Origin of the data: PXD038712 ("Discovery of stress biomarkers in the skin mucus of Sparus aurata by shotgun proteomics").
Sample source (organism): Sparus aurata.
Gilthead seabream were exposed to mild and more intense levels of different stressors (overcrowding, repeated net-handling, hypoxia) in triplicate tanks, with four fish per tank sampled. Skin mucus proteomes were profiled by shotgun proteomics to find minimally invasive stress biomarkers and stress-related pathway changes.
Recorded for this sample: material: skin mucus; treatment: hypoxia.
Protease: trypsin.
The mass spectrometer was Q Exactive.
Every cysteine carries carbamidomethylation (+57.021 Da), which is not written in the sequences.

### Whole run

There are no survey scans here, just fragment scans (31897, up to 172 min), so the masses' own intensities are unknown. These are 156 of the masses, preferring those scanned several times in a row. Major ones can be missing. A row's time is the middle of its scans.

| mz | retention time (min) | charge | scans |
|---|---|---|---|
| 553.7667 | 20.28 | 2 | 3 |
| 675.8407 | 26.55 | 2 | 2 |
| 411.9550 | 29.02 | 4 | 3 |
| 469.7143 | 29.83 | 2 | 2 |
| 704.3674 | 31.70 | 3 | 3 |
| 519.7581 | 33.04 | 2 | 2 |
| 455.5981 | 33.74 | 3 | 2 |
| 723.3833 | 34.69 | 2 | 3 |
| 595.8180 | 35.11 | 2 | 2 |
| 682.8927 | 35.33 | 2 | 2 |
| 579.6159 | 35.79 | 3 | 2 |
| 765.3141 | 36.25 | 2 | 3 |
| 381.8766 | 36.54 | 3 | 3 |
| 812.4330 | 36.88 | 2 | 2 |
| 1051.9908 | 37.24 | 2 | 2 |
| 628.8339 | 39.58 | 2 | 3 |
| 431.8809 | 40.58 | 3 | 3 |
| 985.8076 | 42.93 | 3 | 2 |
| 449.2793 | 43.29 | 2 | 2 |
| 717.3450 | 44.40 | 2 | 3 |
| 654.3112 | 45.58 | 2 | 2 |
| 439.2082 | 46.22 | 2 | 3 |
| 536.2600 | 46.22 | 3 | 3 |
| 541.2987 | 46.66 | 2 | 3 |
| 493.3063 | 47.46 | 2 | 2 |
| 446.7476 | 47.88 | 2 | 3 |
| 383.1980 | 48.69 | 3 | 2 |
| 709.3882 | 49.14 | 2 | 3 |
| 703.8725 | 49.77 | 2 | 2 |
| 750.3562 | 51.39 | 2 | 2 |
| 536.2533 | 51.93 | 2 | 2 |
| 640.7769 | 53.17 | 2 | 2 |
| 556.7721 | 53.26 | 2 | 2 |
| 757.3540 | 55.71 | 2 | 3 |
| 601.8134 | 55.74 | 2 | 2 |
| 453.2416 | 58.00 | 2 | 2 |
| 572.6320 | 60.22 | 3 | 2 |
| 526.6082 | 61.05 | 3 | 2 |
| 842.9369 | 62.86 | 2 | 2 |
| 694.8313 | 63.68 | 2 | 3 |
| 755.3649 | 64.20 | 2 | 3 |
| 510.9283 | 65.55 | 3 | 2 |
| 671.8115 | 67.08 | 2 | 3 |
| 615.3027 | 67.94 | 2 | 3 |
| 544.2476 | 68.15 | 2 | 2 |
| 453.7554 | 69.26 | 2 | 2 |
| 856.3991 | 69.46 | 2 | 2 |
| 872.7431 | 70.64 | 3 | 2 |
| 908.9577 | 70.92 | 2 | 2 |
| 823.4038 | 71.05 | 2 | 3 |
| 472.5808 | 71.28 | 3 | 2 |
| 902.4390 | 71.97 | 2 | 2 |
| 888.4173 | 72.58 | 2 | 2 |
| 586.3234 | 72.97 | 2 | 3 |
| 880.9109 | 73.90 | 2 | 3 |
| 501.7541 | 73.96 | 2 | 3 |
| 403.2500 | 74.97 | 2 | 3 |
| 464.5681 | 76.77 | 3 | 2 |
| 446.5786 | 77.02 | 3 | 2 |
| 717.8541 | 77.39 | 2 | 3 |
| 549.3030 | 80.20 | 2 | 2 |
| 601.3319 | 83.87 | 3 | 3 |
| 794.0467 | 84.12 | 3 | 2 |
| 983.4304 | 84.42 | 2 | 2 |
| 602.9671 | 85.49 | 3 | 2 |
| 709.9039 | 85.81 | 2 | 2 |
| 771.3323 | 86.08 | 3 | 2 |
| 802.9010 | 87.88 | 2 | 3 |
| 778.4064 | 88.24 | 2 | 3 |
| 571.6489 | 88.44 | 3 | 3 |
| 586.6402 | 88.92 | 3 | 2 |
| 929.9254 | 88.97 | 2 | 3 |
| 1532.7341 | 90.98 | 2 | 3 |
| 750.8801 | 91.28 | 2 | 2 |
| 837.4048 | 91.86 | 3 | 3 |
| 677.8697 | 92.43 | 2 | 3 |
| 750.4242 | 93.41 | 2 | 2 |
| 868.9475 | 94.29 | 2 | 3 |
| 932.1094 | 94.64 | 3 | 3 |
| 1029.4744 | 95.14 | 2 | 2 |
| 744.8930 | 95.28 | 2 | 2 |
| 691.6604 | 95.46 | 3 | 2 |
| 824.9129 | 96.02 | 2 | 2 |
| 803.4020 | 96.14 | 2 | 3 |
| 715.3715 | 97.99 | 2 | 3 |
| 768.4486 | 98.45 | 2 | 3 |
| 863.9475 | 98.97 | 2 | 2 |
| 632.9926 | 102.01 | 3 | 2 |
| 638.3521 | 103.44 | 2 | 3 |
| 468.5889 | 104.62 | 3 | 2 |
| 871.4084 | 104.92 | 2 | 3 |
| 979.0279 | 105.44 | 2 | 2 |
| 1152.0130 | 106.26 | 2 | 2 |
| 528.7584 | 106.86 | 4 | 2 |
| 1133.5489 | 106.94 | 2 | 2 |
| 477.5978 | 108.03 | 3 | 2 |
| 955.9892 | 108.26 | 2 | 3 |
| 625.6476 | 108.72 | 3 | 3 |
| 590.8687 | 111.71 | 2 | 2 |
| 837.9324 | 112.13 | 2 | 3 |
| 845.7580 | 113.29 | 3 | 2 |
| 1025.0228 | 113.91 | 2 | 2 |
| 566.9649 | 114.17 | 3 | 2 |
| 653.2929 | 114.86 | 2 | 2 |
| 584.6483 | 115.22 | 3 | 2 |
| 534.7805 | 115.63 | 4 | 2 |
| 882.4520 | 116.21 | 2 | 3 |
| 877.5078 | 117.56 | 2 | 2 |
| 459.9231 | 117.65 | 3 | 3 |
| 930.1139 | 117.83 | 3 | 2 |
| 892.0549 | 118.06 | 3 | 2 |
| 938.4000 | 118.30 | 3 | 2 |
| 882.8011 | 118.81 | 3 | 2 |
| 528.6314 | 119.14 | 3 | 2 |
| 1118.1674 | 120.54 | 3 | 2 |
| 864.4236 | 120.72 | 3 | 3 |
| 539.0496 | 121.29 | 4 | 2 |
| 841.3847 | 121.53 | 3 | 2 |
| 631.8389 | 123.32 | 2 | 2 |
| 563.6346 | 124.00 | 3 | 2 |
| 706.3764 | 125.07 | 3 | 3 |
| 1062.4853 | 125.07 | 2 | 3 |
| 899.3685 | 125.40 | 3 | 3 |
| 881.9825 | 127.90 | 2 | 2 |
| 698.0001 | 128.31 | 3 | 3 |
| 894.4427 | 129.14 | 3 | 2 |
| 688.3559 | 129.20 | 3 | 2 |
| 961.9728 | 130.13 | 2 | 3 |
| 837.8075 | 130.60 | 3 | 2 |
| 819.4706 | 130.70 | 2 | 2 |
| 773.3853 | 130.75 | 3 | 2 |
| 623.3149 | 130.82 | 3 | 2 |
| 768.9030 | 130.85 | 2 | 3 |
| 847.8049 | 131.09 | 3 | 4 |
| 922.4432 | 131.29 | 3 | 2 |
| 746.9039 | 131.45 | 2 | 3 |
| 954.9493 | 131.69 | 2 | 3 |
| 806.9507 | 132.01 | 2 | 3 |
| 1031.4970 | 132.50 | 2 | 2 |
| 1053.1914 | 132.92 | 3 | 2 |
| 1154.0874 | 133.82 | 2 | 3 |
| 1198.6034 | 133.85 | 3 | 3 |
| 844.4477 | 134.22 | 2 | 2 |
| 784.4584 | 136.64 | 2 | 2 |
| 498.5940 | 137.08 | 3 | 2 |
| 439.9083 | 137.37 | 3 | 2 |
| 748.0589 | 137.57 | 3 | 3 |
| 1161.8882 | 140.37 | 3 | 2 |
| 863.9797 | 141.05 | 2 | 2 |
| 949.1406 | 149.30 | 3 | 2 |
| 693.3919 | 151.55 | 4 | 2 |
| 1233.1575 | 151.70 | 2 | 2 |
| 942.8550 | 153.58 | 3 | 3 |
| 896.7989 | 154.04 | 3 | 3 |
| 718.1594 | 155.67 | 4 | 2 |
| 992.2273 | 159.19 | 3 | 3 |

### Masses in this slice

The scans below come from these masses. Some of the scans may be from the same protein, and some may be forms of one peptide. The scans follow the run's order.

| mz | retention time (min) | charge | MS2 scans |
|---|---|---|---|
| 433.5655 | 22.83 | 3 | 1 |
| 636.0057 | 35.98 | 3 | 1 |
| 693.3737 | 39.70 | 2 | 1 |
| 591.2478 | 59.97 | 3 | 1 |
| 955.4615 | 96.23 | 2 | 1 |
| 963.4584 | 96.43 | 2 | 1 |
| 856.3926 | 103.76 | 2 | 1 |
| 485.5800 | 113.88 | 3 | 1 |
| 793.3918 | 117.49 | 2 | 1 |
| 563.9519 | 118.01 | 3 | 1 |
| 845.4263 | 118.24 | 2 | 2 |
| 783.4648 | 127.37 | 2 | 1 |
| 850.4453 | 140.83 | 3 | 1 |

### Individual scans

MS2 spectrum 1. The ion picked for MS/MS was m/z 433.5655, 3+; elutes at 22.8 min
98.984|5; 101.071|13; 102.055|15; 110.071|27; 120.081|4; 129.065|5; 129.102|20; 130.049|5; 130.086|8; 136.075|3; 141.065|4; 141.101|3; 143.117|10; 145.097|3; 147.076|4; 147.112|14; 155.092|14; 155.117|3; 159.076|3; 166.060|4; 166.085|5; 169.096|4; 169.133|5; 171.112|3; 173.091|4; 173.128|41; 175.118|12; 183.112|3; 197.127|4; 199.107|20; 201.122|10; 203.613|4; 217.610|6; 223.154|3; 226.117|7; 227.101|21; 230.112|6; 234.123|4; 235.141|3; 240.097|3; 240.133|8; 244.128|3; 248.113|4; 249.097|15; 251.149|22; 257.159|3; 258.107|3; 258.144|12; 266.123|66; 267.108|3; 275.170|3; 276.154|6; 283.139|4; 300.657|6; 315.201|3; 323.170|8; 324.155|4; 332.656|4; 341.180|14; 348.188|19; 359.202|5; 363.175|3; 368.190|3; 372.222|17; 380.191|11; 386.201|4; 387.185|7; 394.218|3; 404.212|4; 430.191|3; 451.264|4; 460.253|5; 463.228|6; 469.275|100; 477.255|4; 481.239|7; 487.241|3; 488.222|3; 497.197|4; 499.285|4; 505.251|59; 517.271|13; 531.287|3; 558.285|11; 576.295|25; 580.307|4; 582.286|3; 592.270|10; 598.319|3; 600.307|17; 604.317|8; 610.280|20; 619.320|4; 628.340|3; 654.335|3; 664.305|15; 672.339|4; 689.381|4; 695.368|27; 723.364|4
Peak annotations:
147.11  y1
275.17  y2
372.22  y3
469.28  y4
235.14  y4(2+)
598.32  y5
695.37  y6
348.19  y6(2+)
266.12  b2
363.18  b3
217.61  b4(2+)
505.25  b5
604.32  b6
129.10  y1-18
130.09  y1-17
257.16  y2-18
258.14  y2-17
451.26  y4-18
580.31  y5-18
248.11  b2-18
249.10  b2-17
487.24  b5-18
488.22  b5-17
477.26  a5
141.10  internal PA-28
143.12  internal AV-28
169.10  internal PA
169.13  internal VP-28
171.11  internal AV
197.13  internal VP
199.11  internal PE-28
226.12  internal QP
227.10  internal PE
240.13  internal PAA
323.17  internal PPQ
324.16  internal PEP
368.19  internal QPAA
101.07  Imm-Q
102.06  Imm-E
110.07  Imm-H
Suggested sequence: HQPAAVPEPPQK
ID confidence: almost certain
Probable second peptide in the scan: LHETEIATQEK (3+), giving b2 251.15, y2 276.15, b3 380.19, y3 404.21, b4 481.24, y5 576.30, b5 610.28, y6 689.38, b6 723.36

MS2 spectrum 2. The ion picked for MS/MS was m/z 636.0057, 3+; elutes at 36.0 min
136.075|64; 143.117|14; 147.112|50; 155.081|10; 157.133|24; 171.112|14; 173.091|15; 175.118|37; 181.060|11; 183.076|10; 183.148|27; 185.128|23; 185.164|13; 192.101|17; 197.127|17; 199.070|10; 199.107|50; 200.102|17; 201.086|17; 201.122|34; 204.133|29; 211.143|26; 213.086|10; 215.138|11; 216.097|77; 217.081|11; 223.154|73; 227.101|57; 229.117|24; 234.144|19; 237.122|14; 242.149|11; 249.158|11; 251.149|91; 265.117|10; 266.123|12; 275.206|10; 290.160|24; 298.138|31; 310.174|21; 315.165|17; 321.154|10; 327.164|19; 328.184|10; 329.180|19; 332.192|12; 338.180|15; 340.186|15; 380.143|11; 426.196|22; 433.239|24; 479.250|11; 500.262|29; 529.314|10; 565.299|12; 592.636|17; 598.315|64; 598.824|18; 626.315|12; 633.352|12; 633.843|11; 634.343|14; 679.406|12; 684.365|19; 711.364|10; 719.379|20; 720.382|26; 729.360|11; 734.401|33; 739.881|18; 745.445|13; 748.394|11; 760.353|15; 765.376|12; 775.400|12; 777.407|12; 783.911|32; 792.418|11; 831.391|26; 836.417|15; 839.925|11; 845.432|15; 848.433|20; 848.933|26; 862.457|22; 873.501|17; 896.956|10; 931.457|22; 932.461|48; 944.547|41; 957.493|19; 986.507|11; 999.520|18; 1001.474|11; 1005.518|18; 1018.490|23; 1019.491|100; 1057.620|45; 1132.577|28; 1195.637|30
Peak annotations:
147.11  y1
204.13  y2
332.19  y3
433.24  y4
633.35  y6
734.40  y7
862.46  y8
999.52  y9
500.26  y9(2+)
1195.64  y11
633.84  y12(2+)
684.37  y13(2+)
748.39  y14(2+)
783.91  y15(2+)
848.43  y16(2+)
896.96  y17(2+)
211.14  b2
340.19  b3
711.36  b7
315.17  y3-17
845.43  y8-17
739.88  y14-17(2+)
775.40  y15-17(2+)
839.93  y16-17(2+)
183.15  a2
298.14  internal PEA
426.20  internal PEAQ
634.34  y12(2+)+i
848.93  y16(2+)+i
Suggested sequence: LPEAQTAPVHQTSITQGK
ID confidence: almost certain

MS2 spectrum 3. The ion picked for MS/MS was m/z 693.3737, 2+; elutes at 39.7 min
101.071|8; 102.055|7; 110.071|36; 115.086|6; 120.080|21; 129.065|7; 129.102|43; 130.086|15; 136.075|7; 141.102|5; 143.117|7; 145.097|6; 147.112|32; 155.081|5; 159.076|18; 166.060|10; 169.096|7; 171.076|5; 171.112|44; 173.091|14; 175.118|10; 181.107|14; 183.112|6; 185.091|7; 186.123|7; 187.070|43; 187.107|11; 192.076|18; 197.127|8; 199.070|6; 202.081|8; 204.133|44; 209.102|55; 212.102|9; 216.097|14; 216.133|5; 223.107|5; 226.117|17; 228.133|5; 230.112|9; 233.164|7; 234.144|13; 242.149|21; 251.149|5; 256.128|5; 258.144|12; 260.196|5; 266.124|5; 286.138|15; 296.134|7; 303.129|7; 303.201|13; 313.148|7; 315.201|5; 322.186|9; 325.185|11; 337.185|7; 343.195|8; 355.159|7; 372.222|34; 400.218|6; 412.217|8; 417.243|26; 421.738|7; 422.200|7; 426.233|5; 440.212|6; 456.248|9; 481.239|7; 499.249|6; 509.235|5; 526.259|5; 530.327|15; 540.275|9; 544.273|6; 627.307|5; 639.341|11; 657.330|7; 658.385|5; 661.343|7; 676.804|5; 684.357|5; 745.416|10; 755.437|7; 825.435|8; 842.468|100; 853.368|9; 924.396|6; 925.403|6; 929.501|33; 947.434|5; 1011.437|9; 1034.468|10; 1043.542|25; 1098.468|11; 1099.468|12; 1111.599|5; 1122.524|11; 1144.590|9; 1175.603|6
Peak annotations:
147.11  y1
204.13  y2
303.20  y3
417.24  y4
530.33  y5
658.39  y6
745.42  y7
842.47  y8
421.74  y8(2+)
929.50  y9
1043.54  y10
1144.59  y11
171.11  b2
242.15  b3
343.20  b4
544.27  b6
129.10  y1-18
130.09  y1-17
186.12  y2-18
187.11  y2-17
400.22  y4-17
825.44  y8-17
456.25  y9-18(2+)
325.19  b4-18
440.21  b5-17
526.26  b6-18
143.12  a2
315.20  a4
684.36  p-18(2+)
212.10  internal GAT-18
230.11  internal GAT
303.13  internal TNS
313.15  internal PSQ
426.23  internal PSQL
540.28  internal PSQLN
639.34  internal PSQLNV
101.07  Imm-Q
Suggested sequence: LGATNSPSQLNVGK
ID confidence: almost certain

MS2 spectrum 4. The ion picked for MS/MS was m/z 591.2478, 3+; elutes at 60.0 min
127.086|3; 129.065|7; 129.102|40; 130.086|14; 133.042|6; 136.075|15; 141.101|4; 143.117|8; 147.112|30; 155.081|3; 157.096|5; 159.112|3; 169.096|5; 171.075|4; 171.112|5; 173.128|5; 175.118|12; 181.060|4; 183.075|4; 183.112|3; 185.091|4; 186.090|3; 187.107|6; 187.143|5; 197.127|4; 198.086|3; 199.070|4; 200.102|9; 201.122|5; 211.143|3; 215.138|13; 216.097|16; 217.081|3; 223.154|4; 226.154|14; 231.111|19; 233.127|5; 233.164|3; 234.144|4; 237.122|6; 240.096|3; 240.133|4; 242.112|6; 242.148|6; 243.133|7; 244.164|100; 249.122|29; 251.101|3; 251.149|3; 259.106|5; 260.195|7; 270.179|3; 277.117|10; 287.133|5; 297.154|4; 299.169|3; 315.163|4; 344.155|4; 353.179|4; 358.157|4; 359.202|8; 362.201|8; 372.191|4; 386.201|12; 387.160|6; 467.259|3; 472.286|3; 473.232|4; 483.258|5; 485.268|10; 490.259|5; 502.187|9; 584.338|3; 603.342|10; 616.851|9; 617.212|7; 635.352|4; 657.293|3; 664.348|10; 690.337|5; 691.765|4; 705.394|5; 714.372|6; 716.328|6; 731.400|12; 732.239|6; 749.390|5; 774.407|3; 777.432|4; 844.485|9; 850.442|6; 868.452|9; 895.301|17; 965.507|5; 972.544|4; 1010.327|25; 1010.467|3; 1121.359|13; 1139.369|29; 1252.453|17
Peak annotations:
147.11  y1
244.16  y2
691.77  y11(2+)
277.12  b2
129.10  y1-18
130.09  y1-17
226.15  y2-18
259.11  b2-18
372.19  b3-18
249.12  a2
362.20  a3
387.16  internal DDR
502.19  internal DDDR
136.08  Imm-Y
Suggested sequence: EFLEDYDDDRDDPK
ID confidence: more likely than not

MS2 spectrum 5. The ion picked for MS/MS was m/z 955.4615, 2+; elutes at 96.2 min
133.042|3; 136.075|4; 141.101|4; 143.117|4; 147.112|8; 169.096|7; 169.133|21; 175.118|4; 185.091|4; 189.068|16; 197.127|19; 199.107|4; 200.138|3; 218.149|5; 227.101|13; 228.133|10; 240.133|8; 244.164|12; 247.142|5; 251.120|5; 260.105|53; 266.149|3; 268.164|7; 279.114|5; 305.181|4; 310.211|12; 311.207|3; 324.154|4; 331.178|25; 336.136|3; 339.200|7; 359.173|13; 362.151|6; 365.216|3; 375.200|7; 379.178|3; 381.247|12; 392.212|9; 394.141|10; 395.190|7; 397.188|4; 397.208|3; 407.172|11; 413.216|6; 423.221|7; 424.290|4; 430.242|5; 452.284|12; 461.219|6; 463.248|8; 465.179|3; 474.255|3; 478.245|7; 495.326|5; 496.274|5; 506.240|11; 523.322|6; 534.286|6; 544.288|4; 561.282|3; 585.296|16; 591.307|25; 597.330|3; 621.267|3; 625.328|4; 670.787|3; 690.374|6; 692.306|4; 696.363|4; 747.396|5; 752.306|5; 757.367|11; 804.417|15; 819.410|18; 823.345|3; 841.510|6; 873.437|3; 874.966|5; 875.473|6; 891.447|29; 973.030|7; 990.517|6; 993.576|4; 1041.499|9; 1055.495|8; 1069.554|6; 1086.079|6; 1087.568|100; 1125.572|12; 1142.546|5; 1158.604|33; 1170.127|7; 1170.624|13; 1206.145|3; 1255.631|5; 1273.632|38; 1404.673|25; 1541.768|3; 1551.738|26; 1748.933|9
Peak annotations:
147.11  y1
218.15  y2
305.18  y3
392.21  y4
463.25  y5
534.29  y6
591.31  y7
690.37  y8
747.40  y9
804.42  y10
891.45  y11
990.52  y12
1087.57  y13
544.29  y13(2+)
1158.60  y14
1273.63  y15
1404.67  y16
1551.74  y17
189.07  b2
260.11  b3
359.17  b4
506.24  b5
752.31  b7
823.35  b8
200.14  y2-18
873.44  y11-18
1069.55  y13-18
1255.63  y15-18
331.18  a4
478.25  a5
141.10  internal AP-28
169.10  internal AP
169.13  internal PV-28
197.13  internal PV
228.13  internal GAV
247.14  internal VF
251.12  internal FM-28
268.16  internal APV
279.11  internal FM
375.20  internal GAVF
394.14  internal FMD
465.18  internal FMDA
Suggested sequence: MGAVFMDAPVSGGVGAASSAK
ID confidence: almost certain

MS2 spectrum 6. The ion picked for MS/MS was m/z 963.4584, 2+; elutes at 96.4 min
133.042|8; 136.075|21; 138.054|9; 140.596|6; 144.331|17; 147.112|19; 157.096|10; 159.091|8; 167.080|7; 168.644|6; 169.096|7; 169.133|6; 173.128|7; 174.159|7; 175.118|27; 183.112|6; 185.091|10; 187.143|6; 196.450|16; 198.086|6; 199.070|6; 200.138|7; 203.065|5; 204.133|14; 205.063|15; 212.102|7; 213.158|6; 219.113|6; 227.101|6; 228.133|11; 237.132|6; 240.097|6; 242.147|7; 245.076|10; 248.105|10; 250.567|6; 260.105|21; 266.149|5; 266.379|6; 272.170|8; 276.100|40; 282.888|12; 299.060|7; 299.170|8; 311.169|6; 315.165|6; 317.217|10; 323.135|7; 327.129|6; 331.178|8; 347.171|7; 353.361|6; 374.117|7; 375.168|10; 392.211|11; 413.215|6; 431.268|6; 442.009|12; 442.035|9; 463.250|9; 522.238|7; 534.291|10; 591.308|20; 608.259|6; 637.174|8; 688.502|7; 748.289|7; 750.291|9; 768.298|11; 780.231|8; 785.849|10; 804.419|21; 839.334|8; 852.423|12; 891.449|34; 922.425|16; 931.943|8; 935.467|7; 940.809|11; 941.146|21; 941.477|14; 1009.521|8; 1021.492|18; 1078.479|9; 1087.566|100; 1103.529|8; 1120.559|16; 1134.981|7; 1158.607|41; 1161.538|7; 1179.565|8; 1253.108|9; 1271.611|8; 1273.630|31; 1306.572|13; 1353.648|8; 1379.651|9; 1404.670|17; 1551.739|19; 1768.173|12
Compared with scan 5, the neutral mass is about 15.99 Da heavier. Shared peaks include that scan's y7, y10, y11, y13, y14, y15, y16 and y17. Shifted by that mass: scan 5's b2 to 205.06, b3 to 276.10, b4 to 375.17, b5 to 522.24, b7 to 768.30.
Peak annotations:
147.11  y1
392.21  y4
463.25  y5
534.29  y6
591.31  y7
804.42  y10
891.45  y11
1087.57  y13
1158.61  y14
1273.63  y15
1404.67  y16
1551.74  y17
205.06  b2
276.10  b3
375.17  b4
522.24  b5
768.30  b7
839.33  b8
200.14  y2-18
852.42  y19-18(2+)
212.10  b3-64
311.17  b4-64
750.29  b7-18
1271.61  b14-64
248.11  a3
347.17  a4
228.13  internal GAV
299.17  internal VGAA
Suggested sequence: M(+15.99)GAVFMDAPVSGGVGAASSAK
ID confidence: almost certain

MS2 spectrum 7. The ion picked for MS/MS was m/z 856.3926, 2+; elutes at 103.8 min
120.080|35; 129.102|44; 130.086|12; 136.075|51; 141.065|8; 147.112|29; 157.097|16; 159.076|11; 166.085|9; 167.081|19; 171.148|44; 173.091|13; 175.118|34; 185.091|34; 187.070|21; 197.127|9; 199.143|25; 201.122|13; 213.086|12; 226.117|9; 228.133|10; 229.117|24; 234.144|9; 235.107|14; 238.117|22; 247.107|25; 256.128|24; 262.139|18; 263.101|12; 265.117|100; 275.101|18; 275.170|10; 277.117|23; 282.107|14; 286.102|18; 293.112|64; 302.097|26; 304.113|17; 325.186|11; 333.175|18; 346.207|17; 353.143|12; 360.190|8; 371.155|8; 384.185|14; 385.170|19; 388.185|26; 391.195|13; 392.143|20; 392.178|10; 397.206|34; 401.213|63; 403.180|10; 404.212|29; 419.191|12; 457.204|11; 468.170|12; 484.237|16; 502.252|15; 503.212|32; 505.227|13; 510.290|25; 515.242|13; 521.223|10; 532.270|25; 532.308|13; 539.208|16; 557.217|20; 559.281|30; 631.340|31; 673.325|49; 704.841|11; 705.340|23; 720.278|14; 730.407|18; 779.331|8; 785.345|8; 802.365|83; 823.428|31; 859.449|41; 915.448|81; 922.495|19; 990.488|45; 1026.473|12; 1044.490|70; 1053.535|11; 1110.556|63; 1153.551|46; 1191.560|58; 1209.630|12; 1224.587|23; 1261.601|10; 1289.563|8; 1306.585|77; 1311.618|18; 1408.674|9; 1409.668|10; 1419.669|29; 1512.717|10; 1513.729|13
Peak annotations:
175.12  y1
401.21  y3
559.28  y5
673.33  y6
802.37  y7
915.45  y8
1044.49  y9
1191.56  y10
1306.59  y11
1419.67  y12
293.11  b2
521.22  b4
384.19  y3-17
785.35  y7-17
1026.47  y9-18
1289.56  y11-17
275.10  b2-18
388.19  b3-18
503.21  b4-18
265.12  a2
141.07  internal GT-18
159.08  internal GT
201.12  internal LD-28
229.12  internal LD
235.11  internal DF-28
238.12  internal GTP-18
256.13  internal GTP
263.10  internal DF
277.12  internal FE
385.17  internal GTPE
392.14  internal DFE
392.18  internal YLD
505.23  internal LDFE
120.08  Imm-F
136.08  Imm-Y
Suggested sequence: EYLDFEIENGTPER
ID confidence: almost certain

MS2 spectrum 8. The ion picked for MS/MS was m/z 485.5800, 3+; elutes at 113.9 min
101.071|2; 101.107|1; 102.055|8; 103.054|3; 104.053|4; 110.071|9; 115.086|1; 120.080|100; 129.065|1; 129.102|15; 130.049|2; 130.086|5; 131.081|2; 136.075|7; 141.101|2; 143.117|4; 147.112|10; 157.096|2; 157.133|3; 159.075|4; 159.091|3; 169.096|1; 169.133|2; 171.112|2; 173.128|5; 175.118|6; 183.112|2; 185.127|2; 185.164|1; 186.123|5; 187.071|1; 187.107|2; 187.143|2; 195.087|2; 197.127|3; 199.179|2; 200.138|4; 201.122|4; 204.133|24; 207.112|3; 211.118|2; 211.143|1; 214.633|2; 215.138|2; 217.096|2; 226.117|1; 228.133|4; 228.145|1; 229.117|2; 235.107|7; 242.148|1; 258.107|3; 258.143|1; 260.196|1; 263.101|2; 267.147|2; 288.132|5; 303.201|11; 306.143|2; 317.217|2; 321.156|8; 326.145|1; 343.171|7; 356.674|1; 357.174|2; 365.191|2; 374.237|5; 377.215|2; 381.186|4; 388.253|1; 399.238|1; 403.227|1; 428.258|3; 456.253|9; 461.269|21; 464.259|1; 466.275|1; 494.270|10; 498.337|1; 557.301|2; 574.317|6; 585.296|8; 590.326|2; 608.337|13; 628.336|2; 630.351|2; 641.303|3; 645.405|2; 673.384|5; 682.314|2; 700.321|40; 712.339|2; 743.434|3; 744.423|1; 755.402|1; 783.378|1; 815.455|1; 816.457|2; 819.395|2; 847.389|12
Peak annotations:
147.11  y1
204.13  y2
303.20  y3
374.24  y4
461.27  y5
608.34  y6
755.40  y7
228.15  b2
343.17  b3
456.25  b4
585.30  b5
700.32  b6
847.39  b7
129.10  y1-18
130.09  y1-17
186.12  y2-18
187.11  y2-17
590.33  y6-18
211.12  b2-17
326.15  b3-17
682.31  b6-18
428.26  a4
557.30  a5
819.40  a7
131.08  internal SA-28
143.12  internal AV-28
157.10  internal VG
159.08  internal SA
171.11  internal AV
201.12  internal DL-28
207.11  internal FS-28
217.10  internal FS-18
228.13  internal AVG
229.12  internal DL
235.11  internal FS
258.14  internal SAV
263.10  internal DF
288.13  internal FSA-18
306.14  internal FSA
101.11  Imm-K
102.06  Imm-E
120.08  Imm-F
Suggested sequence: ARDLEDFFSAVGK
ID confidence: almost certain
Probable second peptide in the scan: HGSVIM(+15.99)AAVGEAIGK (3+), giving b2 195.09, y3 317.22, b4 381.19, y4 388.25, b5 494.27, y6 574.32, b6 641.30, y7 673.38, b7 712.34, y8 744.42, b8 783.38, y9 815.46

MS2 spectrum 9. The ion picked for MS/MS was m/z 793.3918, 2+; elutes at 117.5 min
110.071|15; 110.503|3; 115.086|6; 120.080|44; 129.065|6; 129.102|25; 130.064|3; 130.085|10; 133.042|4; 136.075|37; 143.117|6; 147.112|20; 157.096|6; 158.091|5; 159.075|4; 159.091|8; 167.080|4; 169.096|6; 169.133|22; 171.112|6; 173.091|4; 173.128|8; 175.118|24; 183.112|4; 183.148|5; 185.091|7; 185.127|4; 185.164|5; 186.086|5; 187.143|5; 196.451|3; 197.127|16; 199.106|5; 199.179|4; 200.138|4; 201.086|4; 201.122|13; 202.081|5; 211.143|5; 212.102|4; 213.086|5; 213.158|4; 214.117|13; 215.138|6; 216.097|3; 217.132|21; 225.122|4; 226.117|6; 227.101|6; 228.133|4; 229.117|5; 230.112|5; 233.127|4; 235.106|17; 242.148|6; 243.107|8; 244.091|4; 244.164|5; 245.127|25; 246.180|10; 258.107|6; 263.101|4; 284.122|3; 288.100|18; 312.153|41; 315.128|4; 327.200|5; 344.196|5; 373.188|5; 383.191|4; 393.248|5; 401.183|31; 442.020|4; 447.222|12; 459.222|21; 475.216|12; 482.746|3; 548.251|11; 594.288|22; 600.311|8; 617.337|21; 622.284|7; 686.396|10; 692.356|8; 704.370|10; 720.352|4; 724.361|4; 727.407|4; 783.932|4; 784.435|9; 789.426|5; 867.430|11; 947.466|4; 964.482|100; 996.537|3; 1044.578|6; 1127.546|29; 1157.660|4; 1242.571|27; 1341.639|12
Peak annotations:
175.12  y1
617.34  y5
704.37  y6
867.43  y7
964.48  y8
482.75  y8(2+)
1127.55  y9
1242.57  y10
1341.64  y11
245.13  b2
344.20  b3
459.22  b4
622.28  b5
158.09  y1-17
600.31  y5-17
947.47  y8-17
217.13  a2
594.29  a5
312.15  internal PVD
383.19  internal SPPT
475.22  internal PVDY
120.08  Imm-F
136.08  Imm-Y
Suggested sequence: FPVDYPYSPPTFR
ID confidence: almost certain

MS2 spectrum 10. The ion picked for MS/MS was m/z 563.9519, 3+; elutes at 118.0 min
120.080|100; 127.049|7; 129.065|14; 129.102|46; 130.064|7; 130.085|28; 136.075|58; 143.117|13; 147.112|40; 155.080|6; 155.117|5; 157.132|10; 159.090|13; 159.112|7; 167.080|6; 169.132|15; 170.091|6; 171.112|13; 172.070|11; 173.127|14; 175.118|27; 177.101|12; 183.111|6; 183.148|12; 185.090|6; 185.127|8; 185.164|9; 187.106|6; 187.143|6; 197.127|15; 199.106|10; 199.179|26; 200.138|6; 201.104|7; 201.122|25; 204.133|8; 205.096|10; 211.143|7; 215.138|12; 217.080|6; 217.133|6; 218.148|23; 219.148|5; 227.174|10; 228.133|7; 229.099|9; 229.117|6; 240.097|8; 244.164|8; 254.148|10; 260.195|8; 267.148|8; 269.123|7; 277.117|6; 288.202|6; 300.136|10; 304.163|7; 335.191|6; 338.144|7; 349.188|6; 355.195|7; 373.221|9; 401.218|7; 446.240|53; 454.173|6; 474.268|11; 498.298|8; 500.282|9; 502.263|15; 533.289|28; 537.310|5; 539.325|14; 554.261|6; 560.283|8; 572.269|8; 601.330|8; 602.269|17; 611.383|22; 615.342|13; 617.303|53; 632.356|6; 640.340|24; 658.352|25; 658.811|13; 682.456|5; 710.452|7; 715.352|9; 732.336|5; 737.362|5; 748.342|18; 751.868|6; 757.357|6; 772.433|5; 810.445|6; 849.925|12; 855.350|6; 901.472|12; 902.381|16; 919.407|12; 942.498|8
Peak annotations:
147.11  y1
218.15  y2
349.19  y3
446.24  y4
560.28  y5
617.30  y6
748.34  y7
919.41  y9
199.11  b2
355.20  b4
502.26  b5
601.33  b6
658.35  b7
942.50  b10
129.10  y1-18
130.09  y1-17
200.14  y2-18
201.12  y2-17
902.38  y9-17
640.34  b7-18
810.45  b9-18
171.11  a2
474.27  a5
228.13  internal GLG
254.15  internal PVG
269.12  internal GNP
300.14  internal PMA
304.16  internal VGF
401.22  internal PVGF
500.28  internal PVGFV
120.08  Imm-F
Suggested sequence: TPVGFVGLGNMGNPMAK
ID confidence: almost certain

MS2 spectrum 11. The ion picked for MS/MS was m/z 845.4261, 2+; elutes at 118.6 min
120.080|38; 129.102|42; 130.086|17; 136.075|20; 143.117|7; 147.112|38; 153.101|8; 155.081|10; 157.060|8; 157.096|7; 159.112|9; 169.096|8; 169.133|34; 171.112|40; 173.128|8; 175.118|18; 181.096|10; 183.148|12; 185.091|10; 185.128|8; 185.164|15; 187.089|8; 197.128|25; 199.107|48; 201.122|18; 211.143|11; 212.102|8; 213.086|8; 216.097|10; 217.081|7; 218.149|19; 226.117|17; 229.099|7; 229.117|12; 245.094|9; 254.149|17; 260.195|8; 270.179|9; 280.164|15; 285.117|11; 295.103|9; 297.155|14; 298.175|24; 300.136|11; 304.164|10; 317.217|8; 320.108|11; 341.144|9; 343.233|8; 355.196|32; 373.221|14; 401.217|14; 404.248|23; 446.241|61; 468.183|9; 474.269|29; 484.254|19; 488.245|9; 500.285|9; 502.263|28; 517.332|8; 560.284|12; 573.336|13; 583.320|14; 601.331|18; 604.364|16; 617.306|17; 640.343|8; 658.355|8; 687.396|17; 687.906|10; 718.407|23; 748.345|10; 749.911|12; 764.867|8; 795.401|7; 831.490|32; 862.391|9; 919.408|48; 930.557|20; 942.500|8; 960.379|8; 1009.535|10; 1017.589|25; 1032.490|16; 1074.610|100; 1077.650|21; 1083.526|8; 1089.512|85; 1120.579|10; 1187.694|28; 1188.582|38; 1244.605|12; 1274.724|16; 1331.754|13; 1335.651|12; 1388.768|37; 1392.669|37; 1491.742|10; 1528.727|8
Same neutral mass as scan 10, at another charge. Recurring here: scan 10's b10, y1, y2, y4, y5, y6, y7 and y9.
Peak annotations:
147.11  y1
218.15  y2
446.24  y4
560.28  y5
617.31  y6
748.35  y7
862.39  y8
919.41  y9
1032.49  y10
1089.51  y11
1188.58  y12
1335.65  y13
1392.67  y14
1491.74  y15
199.11  b2
298.18  b3
355.20  b4
502.26  b5
601.33  b6
658.36  b7
942.50  b10
1244.61  b13
129.10  y1-18
130.09  y1-17
201.12  y2-17
181.10  b2-18
280.16  b3-18
484.25  b5-18
583.32  b6-18
640.34  b7-18
171.11  a2
270.18  a3
474.27  a5
573.34  a6
157.10  internal VG
169.13  internal PV-28
197.13  internal PV
212.10  internal NP
229.10  internal PM
254.15  internal PVG
300.14  internal PMA
304.16  internal VGF
401.22  internal PVGF
500.29  internal PVGFV
120.08  Imm-F
Suggested sequence: TPVGFVGLGNMGNPMAK
ID confidence: almost certain
Probable second peptide in the scan: SSQGGSLGSVINSISGIK (2+), giving y2 260.20, y3 317.22, y4 404.25, y5 517.33, y6 604.36, y7 718.41, y8 831.49, y9 930.56, y10 1017.59, y11 1074.61, y12 1187.69, y13 1274.72, y14 1331.75, y15 1388.77

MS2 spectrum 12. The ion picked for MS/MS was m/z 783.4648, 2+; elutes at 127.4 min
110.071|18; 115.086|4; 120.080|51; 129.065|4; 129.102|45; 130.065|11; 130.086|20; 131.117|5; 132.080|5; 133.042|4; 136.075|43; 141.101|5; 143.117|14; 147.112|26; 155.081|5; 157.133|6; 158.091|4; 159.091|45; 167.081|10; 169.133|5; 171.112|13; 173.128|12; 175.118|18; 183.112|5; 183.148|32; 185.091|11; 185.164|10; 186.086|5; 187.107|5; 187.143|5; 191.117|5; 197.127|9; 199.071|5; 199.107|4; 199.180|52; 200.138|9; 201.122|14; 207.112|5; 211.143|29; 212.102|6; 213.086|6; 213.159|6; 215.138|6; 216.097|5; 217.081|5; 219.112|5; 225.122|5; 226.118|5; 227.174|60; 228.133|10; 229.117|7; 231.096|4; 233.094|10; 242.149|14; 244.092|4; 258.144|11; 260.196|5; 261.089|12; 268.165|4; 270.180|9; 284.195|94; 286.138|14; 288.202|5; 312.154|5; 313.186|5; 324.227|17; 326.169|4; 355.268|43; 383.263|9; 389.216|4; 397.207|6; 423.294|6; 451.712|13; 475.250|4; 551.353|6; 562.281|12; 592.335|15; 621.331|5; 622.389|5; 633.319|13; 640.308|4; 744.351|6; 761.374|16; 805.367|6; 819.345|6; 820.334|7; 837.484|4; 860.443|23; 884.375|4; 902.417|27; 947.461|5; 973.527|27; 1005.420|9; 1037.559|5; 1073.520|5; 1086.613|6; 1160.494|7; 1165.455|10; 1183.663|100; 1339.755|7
Peak annotations:
147.11  y1
475.25  y4
562.28  y5
633.32  y6
761.37  y7
860.44  y8
973.53  y9
1086.61  y10
1183.66  y11
592.34  y11(2+)
1339.76  y13
227.17  b2
284.20  b3
383.26  b4
129.10  y1-18
130.09  y1-17
258.14  y2-18
744.35  y7-17
199.18  a2
355.27  a4
270.18  internal LGV
324.23  internal PII
423.29  internal VPII
551.35  internal PIIVQ
622.39  internal PIIVQA
Suggested sequence: LLGVPIIVQASQAEK
ID confidence: almost certain

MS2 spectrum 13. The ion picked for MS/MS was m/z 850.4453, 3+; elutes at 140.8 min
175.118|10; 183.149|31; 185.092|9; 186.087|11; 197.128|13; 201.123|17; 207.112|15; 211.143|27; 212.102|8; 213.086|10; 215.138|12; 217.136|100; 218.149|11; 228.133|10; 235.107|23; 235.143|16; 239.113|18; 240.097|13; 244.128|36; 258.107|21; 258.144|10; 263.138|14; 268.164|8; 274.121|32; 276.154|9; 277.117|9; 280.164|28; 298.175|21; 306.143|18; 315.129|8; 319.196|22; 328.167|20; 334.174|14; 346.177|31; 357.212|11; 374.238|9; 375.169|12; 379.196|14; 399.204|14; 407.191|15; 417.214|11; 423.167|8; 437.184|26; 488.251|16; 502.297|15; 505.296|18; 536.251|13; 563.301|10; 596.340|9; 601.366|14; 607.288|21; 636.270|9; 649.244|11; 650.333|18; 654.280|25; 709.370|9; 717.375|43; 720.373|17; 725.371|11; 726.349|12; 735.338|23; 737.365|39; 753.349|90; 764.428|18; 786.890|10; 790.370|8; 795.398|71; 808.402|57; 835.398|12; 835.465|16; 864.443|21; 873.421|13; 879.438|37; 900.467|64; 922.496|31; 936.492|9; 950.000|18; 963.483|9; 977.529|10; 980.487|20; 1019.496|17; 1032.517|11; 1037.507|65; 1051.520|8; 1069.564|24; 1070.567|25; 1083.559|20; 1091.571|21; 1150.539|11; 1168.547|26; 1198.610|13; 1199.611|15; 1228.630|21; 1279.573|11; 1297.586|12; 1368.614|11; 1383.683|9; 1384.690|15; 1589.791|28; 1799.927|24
Peak annotations:
218.15  y2
319.20  y3
505.30  y5
717.38  y7
864.44  y8
977.53  y9
1091.57  y10
1228.63  y11
1589.79  y14
795.40  y14(2+)
1799.93  y16
900.47  y16(2+)
950.00  y17(2+)
346.18  b3
417.21  b4
488.25  b5
786.89  b14(2+)
201.12  y2-17
328.17  b3-18
399.20  b4-18
217.14  a2
244.13  internal TAA
306.14  internal AAY
334.17  internal AYV
357.21  internal ITAA
407.19  internal TAAY
726.35  internal PTYHNL
Suggested sequence: MITAAYVPLPTYHNLFPDSVTAK
ID confidence: almost certain

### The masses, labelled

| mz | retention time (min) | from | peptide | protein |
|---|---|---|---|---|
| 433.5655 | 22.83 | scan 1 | HQPAAVPEPPQK | DAP |
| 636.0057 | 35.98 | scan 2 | LPEAQTAPVHQTSITQGK | Eukaryotic translation initiation factor 2-alpha kinase 2 (A0A671VI40) |
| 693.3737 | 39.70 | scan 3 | LGATNSPSQLNVGK | RBM25 |
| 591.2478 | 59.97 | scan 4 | EFLEDYDDDRDDPK (uncertain) | RBM25, if the peptide is right |
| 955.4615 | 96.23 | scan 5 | MGAVFMDAPVSGGVGAASSAK | HIBADH |
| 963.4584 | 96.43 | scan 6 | M(+15.99)GAVFMDAPVSGGVGAASSAK | HIBADH |
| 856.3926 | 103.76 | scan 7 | EYLDFEIENGTPER | PRPF39 |
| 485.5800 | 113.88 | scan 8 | ARDLEDFFSAVGK | RBM39 |
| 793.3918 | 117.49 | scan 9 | FPVDYPYSPPTFR | ube2r2 |
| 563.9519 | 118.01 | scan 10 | TPVGFVGLGNMGNPMAK | HIBADH |
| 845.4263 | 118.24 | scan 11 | TPVGFVGLGNMGNPMAK | HIBADH |
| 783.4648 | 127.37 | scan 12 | LLGVPIIVQASQAEK | a variant or close relative of RBM39 |
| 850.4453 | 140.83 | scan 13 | MITAAYVPLPTYHNLFPDSVTAK | RBM39 |

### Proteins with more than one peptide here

- Scans 5, 6, 10 and 11: 2 peptides of 3-hydroxyisobutyrate dehydrogenase (HIBADH, A0A671UV77). These scans cover residues 33-49 and 143-163 of its 330 residues.
- Scans 8, 12 and 13: 3 peptides of RNA-binding protein 39 (RBM39, A0A671XHN3) or of its close relatives.